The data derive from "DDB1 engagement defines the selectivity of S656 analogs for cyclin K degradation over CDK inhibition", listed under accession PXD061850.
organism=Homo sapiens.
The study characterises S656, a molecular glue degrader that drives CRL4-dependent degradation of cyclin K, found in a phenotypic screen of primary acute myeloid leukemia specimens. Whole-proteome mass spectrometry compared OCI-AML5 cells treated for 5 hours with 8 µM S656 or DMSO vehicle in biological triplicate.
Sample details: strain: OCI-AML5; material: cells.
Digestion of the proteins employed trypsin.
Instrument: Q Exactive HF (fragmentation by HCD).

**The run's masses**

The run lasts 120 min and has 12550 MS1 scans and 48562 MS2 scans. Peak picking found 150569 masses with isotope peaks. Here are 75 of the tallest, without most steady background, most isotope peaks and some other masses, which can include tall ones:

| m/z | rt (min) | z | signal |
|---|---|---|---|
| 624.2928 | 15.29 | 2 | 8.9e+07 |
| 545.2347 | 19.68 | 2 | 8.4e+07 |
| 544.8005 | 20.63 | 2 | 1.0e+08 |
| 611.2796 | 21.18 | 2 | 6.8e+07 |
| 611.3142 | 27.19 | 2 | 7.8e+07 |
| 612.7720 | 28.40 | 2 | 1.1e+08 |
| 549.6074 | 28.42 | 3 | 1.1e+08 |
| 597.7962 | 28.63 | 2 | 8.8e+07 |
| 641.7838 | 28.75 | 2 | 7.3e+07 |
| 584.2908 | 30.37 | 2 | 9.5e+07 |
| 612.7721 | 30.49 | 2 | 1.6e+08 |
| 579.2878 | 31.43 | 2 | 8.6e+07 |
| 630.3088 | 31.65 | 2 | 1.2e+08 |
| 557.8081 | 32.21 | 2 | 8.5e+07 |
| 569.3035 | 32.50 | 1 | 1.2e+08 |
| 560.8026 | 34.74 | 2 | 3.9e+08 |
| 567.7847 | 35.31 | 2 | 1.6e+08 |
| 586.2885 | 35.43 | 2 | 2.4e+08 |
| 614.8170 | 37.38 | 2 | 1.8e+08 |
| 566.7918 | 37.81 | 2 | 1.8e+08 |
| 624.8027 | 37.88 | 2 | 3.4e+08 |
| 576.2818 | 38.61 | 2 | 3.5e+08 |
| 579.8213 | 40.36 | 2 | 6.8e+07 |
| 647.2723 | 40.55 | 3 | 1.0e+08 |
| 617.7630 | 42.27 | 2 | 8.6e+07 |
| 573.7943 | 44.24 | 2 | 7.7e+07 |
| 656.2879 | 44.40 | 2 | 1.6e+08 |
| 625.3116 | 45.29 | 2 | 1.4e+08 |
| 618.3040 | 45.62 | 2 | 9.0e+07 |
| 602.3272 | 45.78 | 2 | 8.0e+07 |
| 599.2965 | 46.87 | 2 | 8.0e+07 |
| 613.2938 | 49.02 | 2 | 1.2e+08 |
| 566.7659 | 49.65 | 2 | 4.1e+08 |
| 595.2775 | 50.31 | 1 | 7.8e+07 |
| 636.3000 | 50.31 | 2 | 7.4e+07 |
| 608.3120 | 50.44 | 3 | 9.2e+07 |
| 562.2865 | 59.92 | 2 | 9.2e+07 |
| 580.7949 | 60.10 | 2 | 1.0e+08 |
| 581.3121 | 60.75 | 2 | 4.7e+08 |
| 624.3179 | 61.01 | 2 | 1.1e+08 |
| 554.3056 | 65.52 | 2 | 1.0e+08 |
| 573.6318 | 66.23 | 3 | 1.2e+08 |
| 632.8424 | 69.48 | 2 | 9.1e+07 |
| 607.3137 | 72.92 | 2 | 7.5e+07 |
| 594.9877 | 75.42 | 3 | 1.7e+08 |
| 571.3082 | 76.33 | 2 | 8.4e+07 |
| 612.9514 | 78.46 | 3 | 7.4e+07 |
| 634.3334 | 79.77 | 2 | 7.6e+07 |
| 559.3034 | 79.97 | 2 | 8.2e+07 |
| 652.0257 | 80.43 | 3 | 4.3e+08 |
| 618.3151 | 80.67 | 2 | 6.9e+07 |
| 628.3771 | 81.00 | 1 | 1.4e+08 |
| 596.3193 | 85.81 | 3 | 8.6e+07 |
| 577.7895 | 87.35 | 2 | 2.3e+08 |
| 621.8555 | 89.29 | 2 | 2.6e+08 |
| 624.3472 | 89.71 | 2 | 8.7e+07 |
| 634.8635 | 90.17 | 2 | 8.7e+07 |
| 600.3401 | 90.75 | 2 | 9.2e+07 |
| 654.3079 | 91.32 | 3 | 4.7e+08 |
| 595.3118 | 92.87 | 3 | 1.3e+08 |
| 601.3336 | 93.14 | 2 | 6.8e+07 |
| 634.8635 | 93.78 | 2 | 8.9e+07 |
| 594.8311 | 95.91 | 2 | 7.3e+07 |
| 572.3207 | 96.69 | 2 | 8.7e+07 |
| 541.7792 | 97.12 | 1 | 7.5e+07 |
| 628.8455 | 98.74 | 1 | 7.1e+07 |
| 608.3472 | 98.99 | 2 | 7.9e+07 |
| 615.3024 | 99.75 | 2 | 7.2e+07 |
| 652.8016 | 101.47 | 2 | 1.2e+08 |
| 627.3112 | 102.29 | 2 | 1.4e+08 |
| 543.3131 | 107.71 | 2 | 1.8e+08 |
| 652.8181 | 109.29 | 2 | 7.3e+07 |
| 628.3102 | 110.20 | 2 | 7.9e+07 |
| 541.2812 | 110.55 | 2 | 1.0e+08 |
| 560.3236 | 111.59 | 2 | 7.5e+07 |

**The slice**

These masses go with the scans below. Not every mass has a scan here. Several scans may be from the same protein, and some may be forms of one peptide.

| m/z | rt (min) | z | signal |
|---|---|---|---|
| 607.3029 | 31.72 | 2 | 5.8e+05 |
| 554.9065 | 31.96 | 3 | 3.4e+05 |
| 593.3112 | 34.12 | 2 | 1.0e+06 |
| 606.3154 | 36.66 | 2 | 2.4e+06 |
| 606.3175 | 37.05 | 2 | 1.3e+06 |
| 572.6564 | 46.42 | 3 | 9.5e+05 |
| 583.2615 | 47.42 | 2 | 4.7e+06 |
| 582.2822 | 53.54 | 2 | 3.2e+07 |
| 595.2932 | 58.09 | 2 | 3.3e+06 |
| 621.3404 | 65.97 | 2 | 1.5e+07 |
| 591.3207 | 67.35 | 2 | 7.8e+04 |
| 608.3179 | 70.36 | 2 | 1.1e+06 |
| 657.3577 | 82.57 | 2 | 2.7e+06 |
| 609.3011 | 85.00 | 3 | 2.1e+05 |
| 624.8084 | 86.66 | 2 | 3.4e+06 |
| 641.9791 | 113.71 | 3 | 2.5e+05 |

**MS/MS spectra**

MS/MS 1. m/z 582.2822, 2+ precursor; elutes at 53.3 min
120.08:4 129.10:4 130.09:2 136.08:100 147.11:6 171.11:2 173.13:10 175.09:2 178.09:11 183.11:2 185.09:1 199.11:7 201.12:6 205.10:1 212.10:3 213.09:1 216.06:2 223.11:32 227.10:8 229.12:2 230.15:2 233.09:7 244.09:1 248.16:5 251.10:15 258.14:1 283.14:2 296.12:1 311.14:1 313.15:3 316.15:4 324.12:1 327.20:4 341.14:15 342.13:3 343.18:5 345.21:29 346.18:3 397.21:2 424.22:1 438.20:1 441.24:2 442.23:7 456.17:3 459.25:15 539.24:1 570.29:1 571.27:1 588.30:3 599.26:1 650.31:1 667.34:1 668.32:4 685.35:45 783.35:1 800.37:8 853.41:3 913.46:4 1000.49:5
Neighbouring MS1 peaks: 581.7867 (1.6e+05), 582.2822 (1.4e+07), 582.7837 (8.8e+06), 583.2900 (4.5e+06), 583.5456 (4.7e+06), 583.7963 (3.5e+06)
Fragment assignments:
imm. Y	136.08
y6	685.35
a2	223.11
y3	345.21
internal PEN	341.14
b2	251.10
y4	459.25
internal SL-CO	173.13
internal PE	227.10
y7	800.37
b2-H2O	233.09
internal PT	199.11
y4-NH3	442.23
internal SL	201.12
y1	147.11
y9	1000.49
y6++	343.18
y2	248.16
y3-H2O	327.20
internal SLD	316.15
y8	913.46
y1-H2O	129.10
y6-NH3	668.32
internal NPT	313.15
y5	588.30
b3-H2O	346.18
internal DPEN	456.17
internal DPE	342.13
internal NP	212.10
y2-H2O	230.15
y4-H2O	441.24
internal PT-CO	171.11
y1-NH3	130.09
internal LD	229.12
internal SL-H2O	183.11
y7-NH3	783.35
internal PENP	438.20
y5-H2O	570.29
internal DPE-H2O	324.12
y6-H2O	667.34
internal DP	213.09
internal DP-CO	185.09
y5-NH3	571.27
internal EN	244.09
internal PENPT	539.24
Matches:
1) YSLDPENPTK (99%)
From: Large ribosomal subunit protein uL22 (RPL17, P18621)

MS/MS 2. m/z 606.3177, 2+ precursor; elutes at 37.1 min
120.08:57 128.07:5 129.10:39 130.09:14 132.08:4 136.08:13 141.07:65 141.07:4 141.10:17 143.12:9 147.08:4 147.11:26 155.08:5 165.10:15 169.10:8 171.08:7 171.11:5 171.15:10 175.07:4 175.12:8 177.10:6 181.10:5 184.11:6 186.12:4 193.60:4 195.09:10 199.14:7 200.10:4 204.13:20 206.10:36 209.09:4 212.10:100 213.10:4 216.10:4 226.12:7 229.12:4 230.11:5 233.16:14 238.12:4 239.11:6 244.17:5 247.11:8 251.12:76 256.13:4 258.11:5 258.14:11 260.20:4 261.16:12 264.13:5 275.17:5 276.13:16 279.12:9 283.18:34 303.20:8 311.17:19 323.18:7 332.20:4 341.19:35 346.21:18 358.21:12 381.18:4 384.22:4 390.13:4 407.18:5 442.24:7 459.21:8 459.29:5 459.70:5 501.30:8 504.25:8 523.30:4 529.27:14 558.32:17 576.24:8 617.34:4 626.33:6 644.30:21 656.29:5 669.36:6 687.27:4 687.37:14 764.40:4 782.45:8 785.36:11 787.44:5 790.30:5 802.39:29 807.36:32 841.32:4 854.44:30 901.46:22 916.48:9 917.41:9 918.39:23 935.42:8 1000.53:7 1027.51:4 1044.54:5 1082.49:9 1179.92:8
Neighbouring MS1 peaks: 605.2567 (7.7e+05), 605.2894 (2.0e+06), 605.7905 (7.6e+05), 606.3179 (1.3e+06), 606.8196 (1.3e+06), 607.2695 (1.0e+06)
Fragment assignments:
b3	212.10
b2	141.07
y1-H2O	129.10
a4	283.18
y8	802.39
y1	147.11
y9	901.46
b4	311.17
y6	558.32
y1-NH3	130.09
y7	687.37
y8-NH3	785.36
internal TGV	258.14
y5	501.30
y3	303.20
y10	1000.53
a3	184.11
y7-H2O	669.36
internal GPT	256.13
internal GPT-H2O	238.12
Matches:
1) (+26)-GGAVVDEGPTGVK (85%)
From: Monocarboxylate transporter 4 (SLC16A3, O15427)

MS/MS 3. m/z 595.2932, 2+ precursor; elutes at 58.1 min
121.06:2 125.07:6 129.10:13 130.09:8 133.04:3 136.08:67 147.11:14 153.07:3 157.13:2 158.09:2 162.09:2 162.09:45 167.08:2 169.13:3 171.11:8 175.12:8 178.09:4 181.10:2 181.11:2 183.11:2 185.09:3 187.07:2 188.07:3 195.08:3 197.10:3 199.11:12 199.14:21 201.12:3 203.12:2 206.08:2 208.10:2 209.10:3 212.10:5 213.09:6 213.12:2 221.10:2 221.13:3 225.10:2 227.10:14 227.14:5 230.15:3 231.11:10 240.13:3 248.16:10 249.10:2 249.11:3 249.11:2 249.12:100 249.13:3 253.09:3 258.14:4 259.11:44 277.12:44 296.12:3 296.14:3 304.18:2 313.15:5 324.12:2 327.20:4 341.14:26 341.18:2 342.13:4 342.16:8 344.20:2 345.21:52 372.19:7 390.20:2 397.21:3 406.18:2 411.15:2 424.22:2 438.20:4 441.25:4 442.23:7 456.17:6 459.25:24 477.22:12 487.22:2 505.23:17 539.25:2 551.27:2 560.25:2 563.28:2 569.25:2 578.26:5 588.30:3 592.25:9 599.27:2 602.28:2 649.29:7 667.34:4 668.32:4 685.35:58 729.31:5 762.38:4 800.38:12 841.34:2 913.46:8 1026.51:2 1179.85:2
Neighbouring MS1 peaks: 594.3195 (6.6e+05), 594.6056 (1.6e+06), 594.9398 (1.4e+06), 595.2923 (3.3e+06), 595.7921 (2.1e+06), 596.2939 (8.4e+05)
Against scan 1, the neutral mass is about 26.02 Da heavier. Recurring here: scan 1's y1, y2, y3, y4, y5, y6, y7 and y8. Moved by the same mass: that scan's b2 to 277.12.
Fragment assignments:
a2	249.12
imm. Y	136.08
y6	685.35
y3	345.21
a1	162.09
b2	277.12
b2-H2O	259.11
internal PEN	341.14
y4	459.25
b4	505.23
internal PE	227.10
y1	147.11
y1-H2O	129.10
y7	800.38
internal PT	199.11
y2	248.16
y8	913.46
y1-NH3	130.09
internal PT-CO	171.11
y4-NH3	442.23
b3-H2O	372.19
internal DPEN	456.17
internal DP	213.09
internal NPT	313.15
internal NP	212.10
y4-H2O	441.25
y6-NH3	668.32
internal DPE	342.13
internal PENP	438.20
y3-H2O	327.20
y6-H2O	667.34
y2-H2O	230.15
internal SL	201.12
y5	588.30
internal DP-CO	185.09
internal PT-H2O	181.10
b4-H2O	487.22
internal SL-H2O	183.11
b5	602.28
internal PENPT	539.25
b3	390.20
internal DPE-H2O	324.12
Matches:
1) (+26)-YSLDPENPTK (80%)
From: Large ribosomal subunit protein uL22 (RPL17, P18621), if the peptide is right

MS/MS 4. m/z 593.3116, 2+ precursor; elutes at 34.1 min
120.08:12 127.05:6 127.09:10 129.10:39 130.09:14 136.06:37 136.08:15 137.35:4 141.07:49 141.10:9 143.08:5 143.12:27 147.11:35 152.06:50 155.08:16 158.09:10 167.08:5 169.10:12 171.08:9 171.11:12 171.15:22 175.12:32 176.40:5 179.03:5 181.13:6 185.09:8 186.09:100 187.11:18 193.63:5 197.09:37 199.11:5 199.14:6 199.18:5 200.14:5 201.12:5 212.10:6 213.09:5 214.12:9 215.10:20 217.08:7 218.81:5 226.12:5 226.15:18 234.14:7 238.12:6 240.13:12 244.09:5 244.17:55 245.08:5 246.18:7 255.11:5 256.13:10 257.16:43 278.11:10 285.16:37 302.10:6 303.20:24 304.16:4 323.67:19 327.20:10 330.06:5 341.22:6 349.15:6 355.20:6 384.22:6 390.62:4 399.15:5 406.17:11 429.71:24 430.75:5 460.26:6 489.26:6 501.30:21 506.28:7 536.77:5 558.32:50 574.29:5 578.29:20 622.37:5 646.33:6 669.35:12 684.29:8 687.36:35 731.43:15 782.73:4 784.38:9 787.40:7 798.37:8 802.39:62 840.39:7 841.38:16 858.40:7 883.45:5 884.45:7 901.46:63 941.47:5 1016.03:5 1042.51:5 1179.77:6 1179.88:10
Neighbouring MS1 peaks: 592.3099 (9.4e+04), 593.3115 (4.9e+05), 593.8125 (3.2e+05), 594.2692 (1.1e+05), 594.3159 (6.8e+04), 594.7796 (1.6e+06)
Against scan 2, this peptide measures about 26.01 Da lighter. Recurring here: that scan's y1, y3, y5, y6, y7, y8 and y9. Moved by the same mass: that scan's b3 to 186.09, b4 to 285.16.
Fragment assignments:
b3	186.09
y9	901.46
y8	802.39
y6	558.32
a4	257.16
y1-H2O	129.10
b4	285.16
y7	687.36
y1	147.11
y3	303.20
y5	501.30
y1-NH3	130.09
y7-H2O	669.35
internal GAVV	327.20
internal GPT	256.13
a3	158.09
y8-H2O	784.38
y2	246.18
internal DEG	302.10
internal GPT-H2O	238.12
internal PTGV	355.20
b5	384.22
internal DEGP	399.15
y9-H2O	883.45
Matches:
1) GGAVVDEGPTGVK (99%)
From: Monocarboxylate transporter 4 (SLC16A3, O15427)

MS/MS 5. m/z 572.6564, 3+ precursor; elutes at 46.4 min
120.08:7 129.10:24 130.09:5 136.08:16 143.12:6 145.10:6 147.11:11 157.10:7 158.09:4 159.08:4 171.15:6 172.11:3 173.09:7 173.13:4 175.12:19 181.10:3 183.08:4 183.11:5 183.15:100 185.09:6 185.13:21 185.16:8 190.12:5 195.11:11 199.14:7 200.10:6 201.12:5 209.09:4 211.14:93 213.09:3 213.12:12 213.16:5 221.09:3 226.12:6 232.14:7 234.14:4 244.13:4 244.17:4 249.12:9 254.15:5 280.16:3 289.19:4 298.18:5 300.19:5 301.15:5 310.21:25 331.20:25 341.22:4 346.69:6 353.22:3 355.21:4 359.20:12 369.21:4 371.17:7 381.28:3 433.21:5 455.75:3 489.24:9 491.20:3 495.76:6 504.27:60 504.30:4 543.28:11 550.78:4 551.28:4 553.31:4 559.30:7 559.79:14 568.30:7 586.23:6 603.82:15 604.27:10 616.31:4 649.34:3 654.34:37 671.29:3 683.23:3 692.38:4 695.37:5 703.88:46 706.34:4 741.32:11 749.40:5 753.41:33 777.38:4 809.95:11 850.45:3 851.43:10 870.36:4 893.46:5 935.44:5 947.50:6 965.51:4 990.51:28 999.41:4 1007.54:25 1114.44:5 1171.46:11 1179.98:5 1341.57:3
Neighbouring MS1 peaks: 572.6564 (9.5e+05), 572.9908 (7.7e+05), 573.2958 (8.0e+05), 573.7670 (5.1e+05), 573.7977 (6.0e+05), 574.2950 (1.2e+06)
Fragment assignments:
a2	183.15
b2	211.14
y10++	504.27
y14++	703.88
y13++	654.34
y15++	753.41
b3	310.21
y1	175.12
y12++	603.82
y11-NH3++	559.79
y3	359.20
y16++	809.95
internal PP	195.11
internal LV-CO	185.16
internal PS-CO	157.10
internal TA	173.09
y11++	568.30
y11-H2O++	559.30
internal VV	199.14
internal AQ	200.10
internal QP	226.12
internal TA-CO	145.10
y10-NH3++	495.76
internal VV-CO	171.15
internal PS	185.09
y6-NH3++	346.69
y7-NH3	749.40
internal VVT	300.19
y14-NH3++	695.37
internal VT-H2O	183.11
internal VT	201.12
y9-NH3	893.46
internal LV	213.16
internal TAQ	301.15
y6-NH3	692.38
internal VT-CO	173.13
y1-NH3	158.09
y6++	355.21
y9++	455.75
internal AQ-CO	172.11
Matches:
1) PLVVTAQPGSGPPRPSR (99%)
From: Monocarboxylate transporter 4 (SLC16A3, O15427)

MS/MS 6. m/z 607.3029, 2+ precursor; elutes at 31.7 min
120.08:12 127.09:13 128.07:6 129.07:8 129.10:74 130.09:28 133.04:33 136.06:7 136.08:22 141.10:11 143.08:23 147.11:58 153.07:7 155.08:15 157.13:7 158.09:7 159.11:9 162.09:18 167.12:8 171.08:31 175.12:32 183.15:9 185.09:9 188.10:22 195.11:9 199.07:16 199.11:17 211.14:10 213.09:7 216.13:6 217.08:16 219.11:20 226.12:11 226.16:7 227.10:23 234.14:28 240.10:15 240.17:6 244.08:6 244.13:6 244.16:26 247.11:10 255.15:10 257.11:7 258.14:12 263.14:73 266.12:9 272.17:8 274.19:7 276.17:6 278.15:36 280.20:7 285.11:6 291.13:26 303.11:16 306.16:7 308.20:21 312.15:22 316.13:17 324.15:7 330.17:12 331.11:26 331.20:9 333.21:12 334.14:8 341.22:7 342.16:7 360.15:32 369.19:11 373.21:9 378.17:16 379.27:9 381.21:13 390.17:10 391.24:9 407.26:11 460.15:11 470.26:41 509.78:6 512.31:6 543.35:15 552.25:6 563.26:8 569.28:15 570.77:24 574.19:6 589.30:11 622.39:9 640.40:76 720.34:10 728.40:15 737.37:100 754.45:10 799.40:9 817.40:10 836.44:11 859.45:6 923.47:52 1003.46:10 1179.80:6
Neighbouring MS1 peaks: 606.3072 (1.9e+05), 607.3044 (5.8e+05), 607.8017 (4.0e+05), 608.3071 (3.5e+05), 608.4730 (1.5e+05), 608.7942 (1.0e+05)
Fragment assignments:
y6	737.37
a2	263.14
y8	923.47
b3-H2O	360.15
y1	175.12
b2	291.13
imm. Y	136.08
b3	378.17
y4	569.28
y6++	369.19
y7	836.44
y6-NH3	720.34
internal PAHQE	563.26
y1-NH3	158.09
internal PAH	306.16
b1	128.07
y4-NH3	552.25
Matches:
1) (+26)-TYSVPAHQER (75%)
From: Holocytochrome c-type synthase (HCCS, P53701), if the peptide is right

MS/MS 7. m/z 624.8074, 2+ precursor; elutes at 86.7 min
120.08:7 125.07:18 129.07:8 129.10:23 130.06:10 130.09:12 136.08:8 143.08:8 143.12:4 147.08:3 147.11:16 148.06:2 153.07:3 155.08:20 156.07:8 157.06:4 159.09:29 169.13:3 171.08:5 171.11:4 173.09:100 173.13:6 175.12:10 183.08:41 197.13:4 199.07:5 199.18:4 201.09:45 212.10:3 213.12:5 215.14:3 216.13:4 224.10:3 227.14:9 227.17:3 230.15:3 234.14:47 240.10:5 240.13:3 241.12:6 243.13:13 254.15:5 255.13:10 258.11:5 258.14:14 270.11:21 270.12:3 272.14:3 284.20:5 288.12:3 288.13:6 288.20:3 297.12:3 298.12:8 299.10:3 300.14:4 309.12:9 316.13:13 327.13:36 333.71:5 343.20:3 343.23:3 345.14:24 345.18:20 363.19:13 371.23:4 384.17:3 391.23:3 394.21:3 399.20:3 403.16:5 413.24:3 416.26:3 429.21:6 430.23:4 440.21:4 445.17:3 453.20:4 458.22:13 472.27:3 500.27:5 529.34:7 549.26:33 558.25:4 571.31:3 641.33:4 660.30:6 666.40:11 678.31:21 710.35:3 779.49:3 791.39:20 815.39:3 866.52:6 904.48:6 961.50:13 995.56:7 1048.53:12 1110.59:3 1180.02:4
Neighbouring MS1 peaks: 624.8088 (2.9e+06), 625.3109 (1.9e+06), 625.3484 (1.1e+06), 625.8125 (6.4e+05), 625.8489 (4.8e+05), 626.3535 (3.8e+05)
Fragment assignments:
a2	173.09
y2	234.14
b2	201.09
b2-H2O	183.08
b4-H2O	327.13
y4	549.26
imm. W	159.09
b4	345.14
y1-H2O	129.10
y5	678.31
b3-H2O	270.11
y6	791.39
y3-H2O	345.18
y1	147.11
internal SGL	258.14
internal EW	316.13
y8	961.50
y3	363.19
b5	458.22
internal LE	243.13
y9	1048.53
y1-NH3	130.09
internal EW-H2O	298.12
y5-H2O	660.30
internal LEW	429.21
y7	904.48
internal EW-CO	288.13
internal WES	403.16
internal GLL	284.20
internal GL-CO	143.12
a5	430.23
b5-H2O	440.21
internal SGLL	371.23
y2-H2O	216.13
internal LL-CO	199.18
internal GL	171.11
internal LEWE	558.25
b3	288.12
internal LE-CO	215.14
b6	571.31
internal LL	227.17
internal EWE	445.17
internal GLLE	413.24
internal SGL-H2O	240.13
Matches:
1) (+26)-SSSGLLEWESK (90%)
From: Heterogeneous nuclear ribonucleoprotein L (HNRNPL, P14866)

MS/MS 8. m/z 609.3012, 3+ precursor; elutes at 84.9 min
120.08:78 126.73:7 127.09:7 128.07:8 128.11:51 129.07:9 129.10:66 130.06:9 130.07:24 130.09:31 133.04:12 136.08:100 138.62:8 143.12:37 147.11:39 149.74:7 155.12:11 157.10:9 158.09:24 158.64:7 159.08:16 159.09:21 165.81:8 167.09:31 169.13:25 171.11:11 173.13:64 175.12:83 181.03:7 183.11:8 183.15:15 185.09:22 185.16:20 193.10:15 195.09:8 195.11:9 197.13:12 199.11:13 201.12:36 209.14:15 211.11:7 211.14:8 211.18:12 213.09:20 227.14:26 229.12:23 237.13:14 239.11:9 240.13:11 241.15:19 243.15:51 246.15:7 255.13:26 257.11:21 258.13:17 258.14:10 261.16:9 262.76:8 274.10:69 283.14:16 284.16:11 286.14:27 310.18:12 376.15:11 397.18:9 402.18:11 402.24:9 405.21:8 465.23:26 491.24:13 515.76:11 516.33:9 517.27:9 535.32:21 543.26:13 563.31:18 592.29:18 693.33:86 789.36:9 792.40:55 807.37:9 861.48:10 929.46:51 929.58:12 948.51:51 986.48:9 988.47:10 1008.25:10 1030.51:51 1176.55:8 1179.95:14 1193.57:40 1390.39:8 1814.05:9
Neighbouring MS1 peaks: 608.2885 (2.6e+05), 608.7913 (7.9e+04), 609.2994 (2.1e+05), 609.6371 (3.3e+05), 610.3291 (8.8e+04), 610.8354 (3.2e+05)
Fragment assignments:
imm. Y	136.08
y6	693.33
y1	175.12
imm. F	120.08
internal TGD	274.10
a2	173.13
y7	792.40
y9	1030.51
y8	929.46
y10	1193.57
b2	201.12
internal GDL	286.14
y8++	465.23
y1-NH3	158.09
y5	592.29
y4	491.24
y9++	515.76
b3-H2O	240.13
internal YTH	402.18
b3	258.14
b2-H2O	183.11
y10-NH3	1176.55
Matches:
1) VTGDLFYTHVTTMGQR (99%)
From: Large neutral amino acids transporter small subunit 3 (SLC43A1, O75387)

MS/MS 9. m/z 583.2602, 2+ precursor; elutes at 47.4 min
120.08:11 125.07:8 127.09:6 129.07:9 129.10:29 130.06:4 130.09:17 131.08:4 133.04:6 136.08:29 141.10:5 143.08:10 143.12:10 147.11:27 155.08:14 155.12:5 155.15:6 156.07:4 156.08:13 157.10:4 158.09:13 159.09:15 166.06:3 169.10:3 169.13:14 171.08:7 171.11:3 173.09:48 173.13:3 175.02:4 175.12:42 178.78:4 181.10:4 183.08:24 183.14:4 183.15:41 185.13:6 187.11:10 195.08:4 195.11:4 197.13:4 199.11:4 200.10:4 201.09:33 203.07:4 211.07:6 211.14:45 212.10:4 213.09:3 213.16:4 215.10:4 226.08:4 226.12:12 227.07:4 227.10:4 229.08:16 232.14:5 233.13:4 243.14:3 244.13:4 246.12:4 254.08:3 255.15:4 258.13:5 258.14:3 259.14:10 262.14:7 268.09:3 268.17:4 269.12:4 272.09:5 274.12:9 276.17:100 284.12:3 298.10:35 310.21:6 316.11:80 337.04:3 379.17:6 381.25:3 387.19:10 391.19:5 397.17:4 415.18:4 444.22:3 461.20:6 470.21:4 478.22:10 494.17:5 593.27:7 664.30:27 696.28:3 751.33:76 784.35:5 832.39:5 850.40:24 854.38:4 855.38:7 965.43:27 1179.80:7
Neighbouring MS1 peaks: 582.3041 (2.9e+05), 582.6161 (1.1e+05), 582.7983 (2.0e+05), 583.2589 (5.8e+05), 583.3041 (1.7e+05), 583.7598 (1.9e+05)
Fragment assignments:
y2	276.17
b3	316.11
y6	751.33
a2	173.09
y1	175.12
b3-H2O	298.10
b2	201.09
y5	664.30
y8	965.43
y7	850.40
b2-H2O	183.08
imm. W	159.09
y1-NH3	158.09
internal VS	187.11
y2-NH3	259.14
a4	387.19
y4	478.22
internal SW	274.12
y4-NH3	461.20
y7-H2O	832.39
y3	391.19
internal SD	203.07
b4	415.18
internal DV	215.10
b4-H2O	397.17
internal SW-CO	246.12
internal VS-H2O	169.10
Matches:
1) (+26)-SSDVSWSDTR (85%)
From: Transcription elongation regulator 1 (TCERG1, O14776)

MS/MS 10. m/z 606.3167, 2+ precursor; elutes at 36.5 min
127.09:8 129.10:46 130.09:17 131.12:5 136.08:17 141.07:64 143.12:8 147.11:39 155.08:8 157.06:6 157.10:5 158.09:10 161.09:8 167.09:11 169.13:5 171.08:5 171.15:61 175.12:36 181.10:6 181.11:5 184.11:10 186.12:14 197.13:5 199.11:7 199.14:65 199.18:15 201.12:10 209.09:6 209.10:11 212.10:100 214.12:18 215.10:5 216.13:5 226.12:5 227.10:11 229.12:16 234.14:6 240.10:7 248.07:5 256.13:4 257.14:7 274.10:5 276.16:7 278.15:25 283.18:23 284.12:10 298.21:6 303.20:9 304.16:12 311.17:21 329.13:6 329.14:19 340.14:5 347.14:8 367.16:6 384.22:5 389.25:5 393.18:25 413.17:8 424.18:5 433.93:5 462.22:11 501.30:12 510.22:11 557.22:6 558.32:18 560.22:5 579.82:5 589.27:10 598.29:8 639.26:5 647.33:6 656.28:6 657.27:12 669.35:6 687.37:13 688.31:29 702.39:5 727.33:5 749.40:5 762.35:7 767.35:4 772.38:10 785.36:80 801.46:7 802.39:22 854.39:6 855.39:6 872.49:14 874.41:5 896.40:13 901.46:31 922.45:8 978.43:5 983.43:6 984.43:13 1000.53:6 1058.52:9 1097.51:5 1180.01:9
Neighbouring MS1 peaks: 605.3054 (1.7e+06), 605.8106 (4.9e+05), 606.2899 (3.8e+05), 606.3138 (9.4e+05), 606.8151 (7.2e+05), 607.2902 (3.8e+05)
The same precursor as scan 2. Recurring here: that scan's y1, y3, y5, y6, y7, y8, y9 and y10.
Fragment assignments:
b3	212.10
y8-NH3	785.36
b2	141.07
y1-H2O	129.10
y1	147.11
y9	901.46
a4	283.18
y8	802.39
b4	311.17
y6	558.32
y1-NH3	130.09
y7	687.37
y5	501.30
a3	184.11
internal EGP	284.12
y3	303.20
y7-H2O	669.35
y10	1000.53
internal GPT	256.13
Matches:
1) (+26)-GGAVVDEGPTGVK (90%)
From: Monocarboxylate transporter 4 (SLC16A3, O15427)

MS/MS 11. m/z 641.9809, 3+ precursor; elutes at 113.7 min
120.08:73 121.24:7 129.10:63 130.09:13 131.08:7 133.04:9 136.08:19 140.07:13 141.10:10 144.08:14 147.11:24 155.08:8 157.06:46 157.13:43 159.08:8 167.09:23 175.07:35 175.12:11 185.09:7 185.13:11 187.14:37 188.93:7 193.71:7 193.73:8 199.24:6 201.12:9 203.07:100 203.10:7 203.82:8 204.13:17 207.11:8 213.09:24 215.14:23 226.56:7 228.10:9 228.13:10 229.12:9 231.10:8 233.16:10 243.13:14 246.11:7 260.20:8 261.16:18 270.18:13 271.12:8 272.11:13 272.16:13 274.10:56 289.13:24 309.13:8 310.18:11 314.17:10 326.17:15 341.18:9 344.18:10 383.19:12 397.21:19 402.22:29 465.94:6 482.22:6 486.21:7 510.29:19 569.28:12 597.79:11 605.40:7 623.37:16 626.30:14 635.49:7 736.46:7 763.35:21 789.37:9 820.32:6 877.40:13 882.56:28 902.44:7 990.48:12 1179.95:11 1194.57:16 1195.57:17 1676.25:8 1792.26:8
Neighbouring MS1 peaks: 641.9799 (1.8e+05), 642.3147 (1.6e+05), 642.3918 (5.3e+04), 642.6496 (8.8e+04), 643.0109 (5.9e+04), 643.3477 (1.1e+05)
Fragment assignments:
b2	203.07
imm. F	120.08
y1-H2O	129.10
b3	274.10
a2	175.07
y1	147.11
y5	763.35
imm. Y	136.08
y9 isotope	1195.57
y9	1194.57
internal LET-H2O	326.17
y1-NH3	130.09
internal TLG	272.16
y6	877.40
y7	990.48
y8++	569.28
y9++	597.79
internal LET	344.18
internal ALE	314.17
a3	246.11
Matches:
1) SDALETLGFLNHYQM(cam)K (55%)
2) SDALETLGFLNH(cam)YQMK (20%)
Too few site-determining ions to place the modification firmly.
From: Heterogeneous nuclear ribonucleoprotein L (HNRNPL, P14866), if the peptide is right

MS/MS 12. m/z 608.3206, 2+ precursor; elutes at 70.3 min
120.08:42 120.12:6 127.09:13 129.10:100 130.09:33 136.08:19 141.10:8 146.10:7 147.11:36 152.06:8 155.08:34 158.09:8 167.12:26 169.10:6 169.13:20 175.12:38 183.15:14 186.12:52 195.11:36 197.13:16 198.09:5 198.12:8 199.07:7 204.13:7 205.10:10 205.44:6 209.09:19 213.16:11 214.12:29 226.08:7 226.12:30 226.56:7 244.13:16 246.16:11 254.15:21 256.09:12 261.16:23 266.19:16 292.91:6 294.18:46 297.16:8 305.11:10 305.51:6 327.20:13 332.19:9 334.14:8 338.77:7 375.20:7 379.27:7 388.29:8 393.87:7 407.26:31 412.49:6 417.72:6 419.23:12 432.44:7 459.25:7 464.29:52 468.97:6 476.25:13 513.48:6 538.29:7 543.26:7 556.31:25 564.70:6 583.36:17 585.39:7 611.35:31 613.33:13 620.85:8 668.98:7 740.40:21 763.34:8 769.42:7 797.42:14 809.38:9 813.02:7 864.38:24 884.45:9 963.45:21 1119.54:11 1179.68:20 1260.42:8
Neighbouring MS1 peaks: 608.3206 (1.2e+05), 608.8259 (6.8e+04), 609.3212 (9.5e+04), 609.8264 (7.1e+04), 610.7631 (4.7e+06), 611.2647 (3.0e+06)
Fragment assignments:
y1-H2O	129.10
b5	464.29
b3	294.18
imm. F	120.08
y1	147.11
b2	195.11
y1-NH3	130.09
b4	407.26
b6	611.35
a2	167.12
y2	261.16
b7	740.40
a6	583.36
a3	266.19
y2-NH3	244.13
b8	797.42
y5	476.25
y4	419.23
y8	809.38
b9	884.45
y3	332.19
internal GFE	334.14
a8	769.42
a4	379.27
Matches:
1) (+26)-PAVLGFEGSANK (90%)
From: tRNA N6-adenosine threonylcarbamoyltransferase (OSGEP, Q9NPF4)

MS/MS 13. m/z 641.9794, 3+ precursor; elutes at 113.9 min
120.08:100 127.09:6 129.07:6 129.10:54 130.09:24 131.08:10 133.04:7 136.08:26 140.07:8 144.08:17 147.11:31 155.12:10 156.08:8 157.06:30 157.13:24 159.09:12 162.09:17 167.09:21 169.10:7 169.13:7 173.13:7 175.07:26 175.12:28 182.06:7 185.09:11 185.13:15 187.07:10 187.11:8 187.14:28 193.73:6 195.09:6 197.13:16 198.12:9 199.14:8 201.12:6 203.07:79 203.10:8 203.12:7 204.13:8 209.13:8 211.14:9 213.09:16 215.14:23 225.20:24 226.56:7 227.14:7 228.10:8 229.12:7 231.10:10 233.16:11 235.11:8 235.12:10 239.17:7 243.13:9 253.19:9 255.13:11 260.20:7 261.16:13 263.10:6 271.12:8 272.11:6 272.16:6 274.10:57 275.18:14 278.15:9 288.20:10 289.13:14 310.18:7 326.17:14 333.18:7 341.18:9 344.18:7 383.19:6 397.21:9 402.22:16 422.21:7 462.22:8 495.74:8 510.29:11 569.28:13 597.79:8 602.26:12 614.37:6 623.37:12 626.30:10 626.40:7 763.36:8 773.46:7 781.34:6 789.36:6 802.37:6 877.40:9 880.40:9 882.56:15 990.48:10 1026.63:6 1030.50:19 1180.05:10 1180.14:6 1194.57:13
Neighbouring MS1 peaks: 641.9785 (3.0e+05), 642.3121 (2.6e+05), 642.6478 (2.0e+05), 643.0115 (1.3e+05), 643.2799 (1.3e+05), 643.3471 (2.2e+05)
Fragment assignments:
imm. F	120.08
b2	203.07
b3	274.10
y1-H2O	129.10
y1	147.11
a2	175.07
imm. Y	136.08
y1-NH3	130.09
internal LET-H2O	326.17
y9	1194.57
y4	569.28
y7	990.48
b15-H2O++	880.40
y6	877.40
y2	278.15
y5	763.36
y9++	597.79
y7++	495.74
internal LNH(cam)	422.21
internal LET	344.18
internal TLG	272.16
Matches:
1) SDALETLGFLNH(cam)YQMK (70%)
From: Heterogeneous nuclear ribonucleoprotein L (HNRNPL, P14866), if the peptide is right

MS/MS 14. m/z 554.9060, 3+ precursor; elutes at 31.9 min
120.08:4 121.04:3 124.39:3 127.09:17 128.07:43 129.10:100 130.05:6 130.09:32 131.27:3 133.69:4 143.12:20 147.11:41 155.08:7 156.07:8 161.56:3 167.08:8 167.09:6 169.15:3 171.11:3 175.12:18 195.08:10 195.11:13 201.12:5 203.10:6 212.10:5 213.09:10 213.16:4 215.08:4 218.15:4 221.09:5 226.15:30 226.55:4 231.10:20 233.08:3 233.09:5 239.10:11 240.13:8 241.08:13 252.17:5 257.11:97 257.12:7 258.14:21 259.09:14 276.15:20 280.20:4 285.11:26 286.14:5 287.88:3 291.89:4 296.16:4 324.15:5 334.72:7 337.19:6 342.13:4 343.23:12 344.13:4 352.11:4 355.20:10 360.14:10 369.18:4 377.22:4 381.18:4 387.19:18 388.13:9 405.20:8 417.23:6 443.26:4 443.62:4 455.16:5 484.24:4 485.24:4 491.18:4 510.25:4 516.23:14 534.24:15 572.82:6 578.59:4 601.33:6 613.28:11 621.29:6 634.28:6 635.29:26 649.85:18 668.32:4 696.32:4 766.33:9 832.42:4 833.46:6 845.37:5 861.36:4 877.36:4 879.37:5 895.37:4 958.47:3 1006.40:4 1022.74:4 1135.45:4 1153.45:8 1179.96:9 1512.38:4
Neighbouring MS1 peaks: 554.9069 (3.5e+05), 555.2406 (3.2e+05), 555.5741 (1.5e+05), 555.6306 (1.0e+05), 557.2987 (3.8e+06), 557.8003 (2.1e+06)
Fragment assignments:
y1-H2O	129.10
a2	257.11
a1	128.07
y1	147.11
y1-NH3	130.09
internal PK	226.15
b2	285.11
y5	635.29
y2-H2O	258.14
internal TE	231.10
y2	276.15
y3-H2O	387.19
y4	534.24
y4-H2O	516.23
internal EE	259.09
internal EE-H2O	241.08
internal PKEEE	613.28
internal EPK	355.20
internal TE-H2O	213.09
internal TEE	360.14
internal EEE	388.13
y6	766.33
y9	1153.45
b1	156.07
y3	405.20
b5-H2O	621.29
internal EPK-H2O	337.19
y3++	203.10
internal MT	233.09
b7-H2O	879.37
y9-H2O	1135.45
internal TEE-H2O	342.13
internal MT-H2O	215.08
y8-H2O	1006.40
internal EEMT	491.18
y7-H2O	877.36
internal EPKE	484.24
b4	510.25
y7	895.37
Matches:
1) (+26)-EEPKEEEMTEEEK (75%)
From: Transcription elongation regulator 1 (TCERG1, O14776), if the peptide is right

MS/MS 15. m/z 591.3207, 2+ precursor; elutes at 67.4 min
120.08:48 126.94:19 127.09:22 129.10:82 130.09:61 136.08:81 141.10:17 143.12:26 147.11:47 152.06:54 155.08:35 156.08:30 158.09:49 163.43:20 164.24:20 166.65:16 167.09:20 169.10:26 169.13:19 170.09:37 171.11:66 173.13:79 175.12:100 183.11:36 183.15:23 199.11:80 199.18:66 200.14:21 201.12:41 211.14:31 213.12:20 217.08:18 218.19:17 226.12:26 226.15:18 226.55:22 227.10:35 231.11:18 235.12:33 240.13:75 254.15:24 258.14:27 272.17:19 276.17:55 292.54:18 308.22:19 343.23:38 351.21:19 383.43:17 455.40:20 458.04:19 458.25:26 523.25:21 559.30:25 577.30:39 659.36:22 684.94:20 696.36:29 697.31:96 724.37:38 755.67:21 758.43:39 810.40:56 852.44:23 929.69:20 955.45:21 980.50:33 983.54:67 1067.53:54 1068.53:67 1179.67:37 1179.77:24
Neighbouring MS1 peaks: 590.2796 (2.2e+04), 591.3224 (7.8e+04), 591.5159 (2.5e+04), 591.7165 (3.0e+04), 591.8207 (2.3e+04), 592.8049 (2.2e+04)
Fragment assignments:
y1	175.12
y8	1068.53
a2	199.18
y1-NH3	158.09
b6	724.37
y5	696.36
y3	458.25
y4	559.30
y7	955.45
y2	272.17
Matches:
1) LLMQHTWPR (90%)
From: TELO2-interacting protein 2 (TTI2, Q6NXR4)
Probably mixed in: ISGLIYEETR, 2+, precursor 590.81. Ions: b2 201.12, b3 258.14, y2 276.17, y5 697.31, y6 810.40, y8 980.50, y9 1067.53

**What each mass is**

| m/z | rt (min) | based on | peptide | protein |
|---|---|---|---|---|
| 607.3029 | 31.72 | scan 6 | (+26)-TYSVPAHQER (uncertain) | HCCS, if the peptide is right |
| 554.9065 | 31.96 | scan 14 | (+26)-EEPKEEEMTEEEK (uncertain) | TCERG1, if the peptide is right |
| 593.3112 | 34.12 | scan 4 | GGAVVDEGPTGVK | SLC16A3 |
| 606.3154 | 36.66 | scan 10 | (+26)-GGAVVDEGPTGVK | SLC16A3 |
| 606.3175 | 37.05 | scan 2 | (+26)-GGAVVDEGPTGVK | SLC16A3 |
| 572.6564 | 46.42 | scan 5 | PLVVTAQPGSGPPRPSR | SLC16A3 |
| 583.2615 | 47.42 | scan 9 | (+26)-SSDVSWSDTR | TCERG1 |
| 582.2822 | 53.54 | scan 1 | YSLDPENPTK | RPL17 |
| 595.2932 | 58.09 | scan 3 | (+26)-YSLDPENPTK (uncertain) | RPL17, if the peptide is right |
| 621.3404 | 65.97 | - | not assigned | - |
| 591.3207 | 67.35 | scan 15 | LLMQHTWPR | TTI2 |
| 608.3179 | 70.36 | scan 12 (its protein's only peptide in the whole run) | (+26)-PAVLGFEGSANK | OSGEP (rests on one peptide) |
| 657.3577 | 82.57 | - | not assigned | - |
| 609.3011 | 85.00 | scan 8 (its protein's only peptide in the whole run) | VTGDLFYTHVTTMGQR | SLC43A1 (rests on one peptide) |
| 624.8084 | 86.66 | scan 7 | (+26)-SSSGLLEWESK | HNRNPL |
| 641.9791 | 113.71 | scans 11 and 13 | SDALETLGFLNH(cam)YQMK (uncertain) | HNRNPL, if the peptide is right |

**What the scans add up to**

- Scans 2, 4, 5 and 10: 2 peptides of Monocarboxylate transporter 4 (SLC16A3, O15427). These scans cover residues 2-14 and 199-215 of its 465 residues.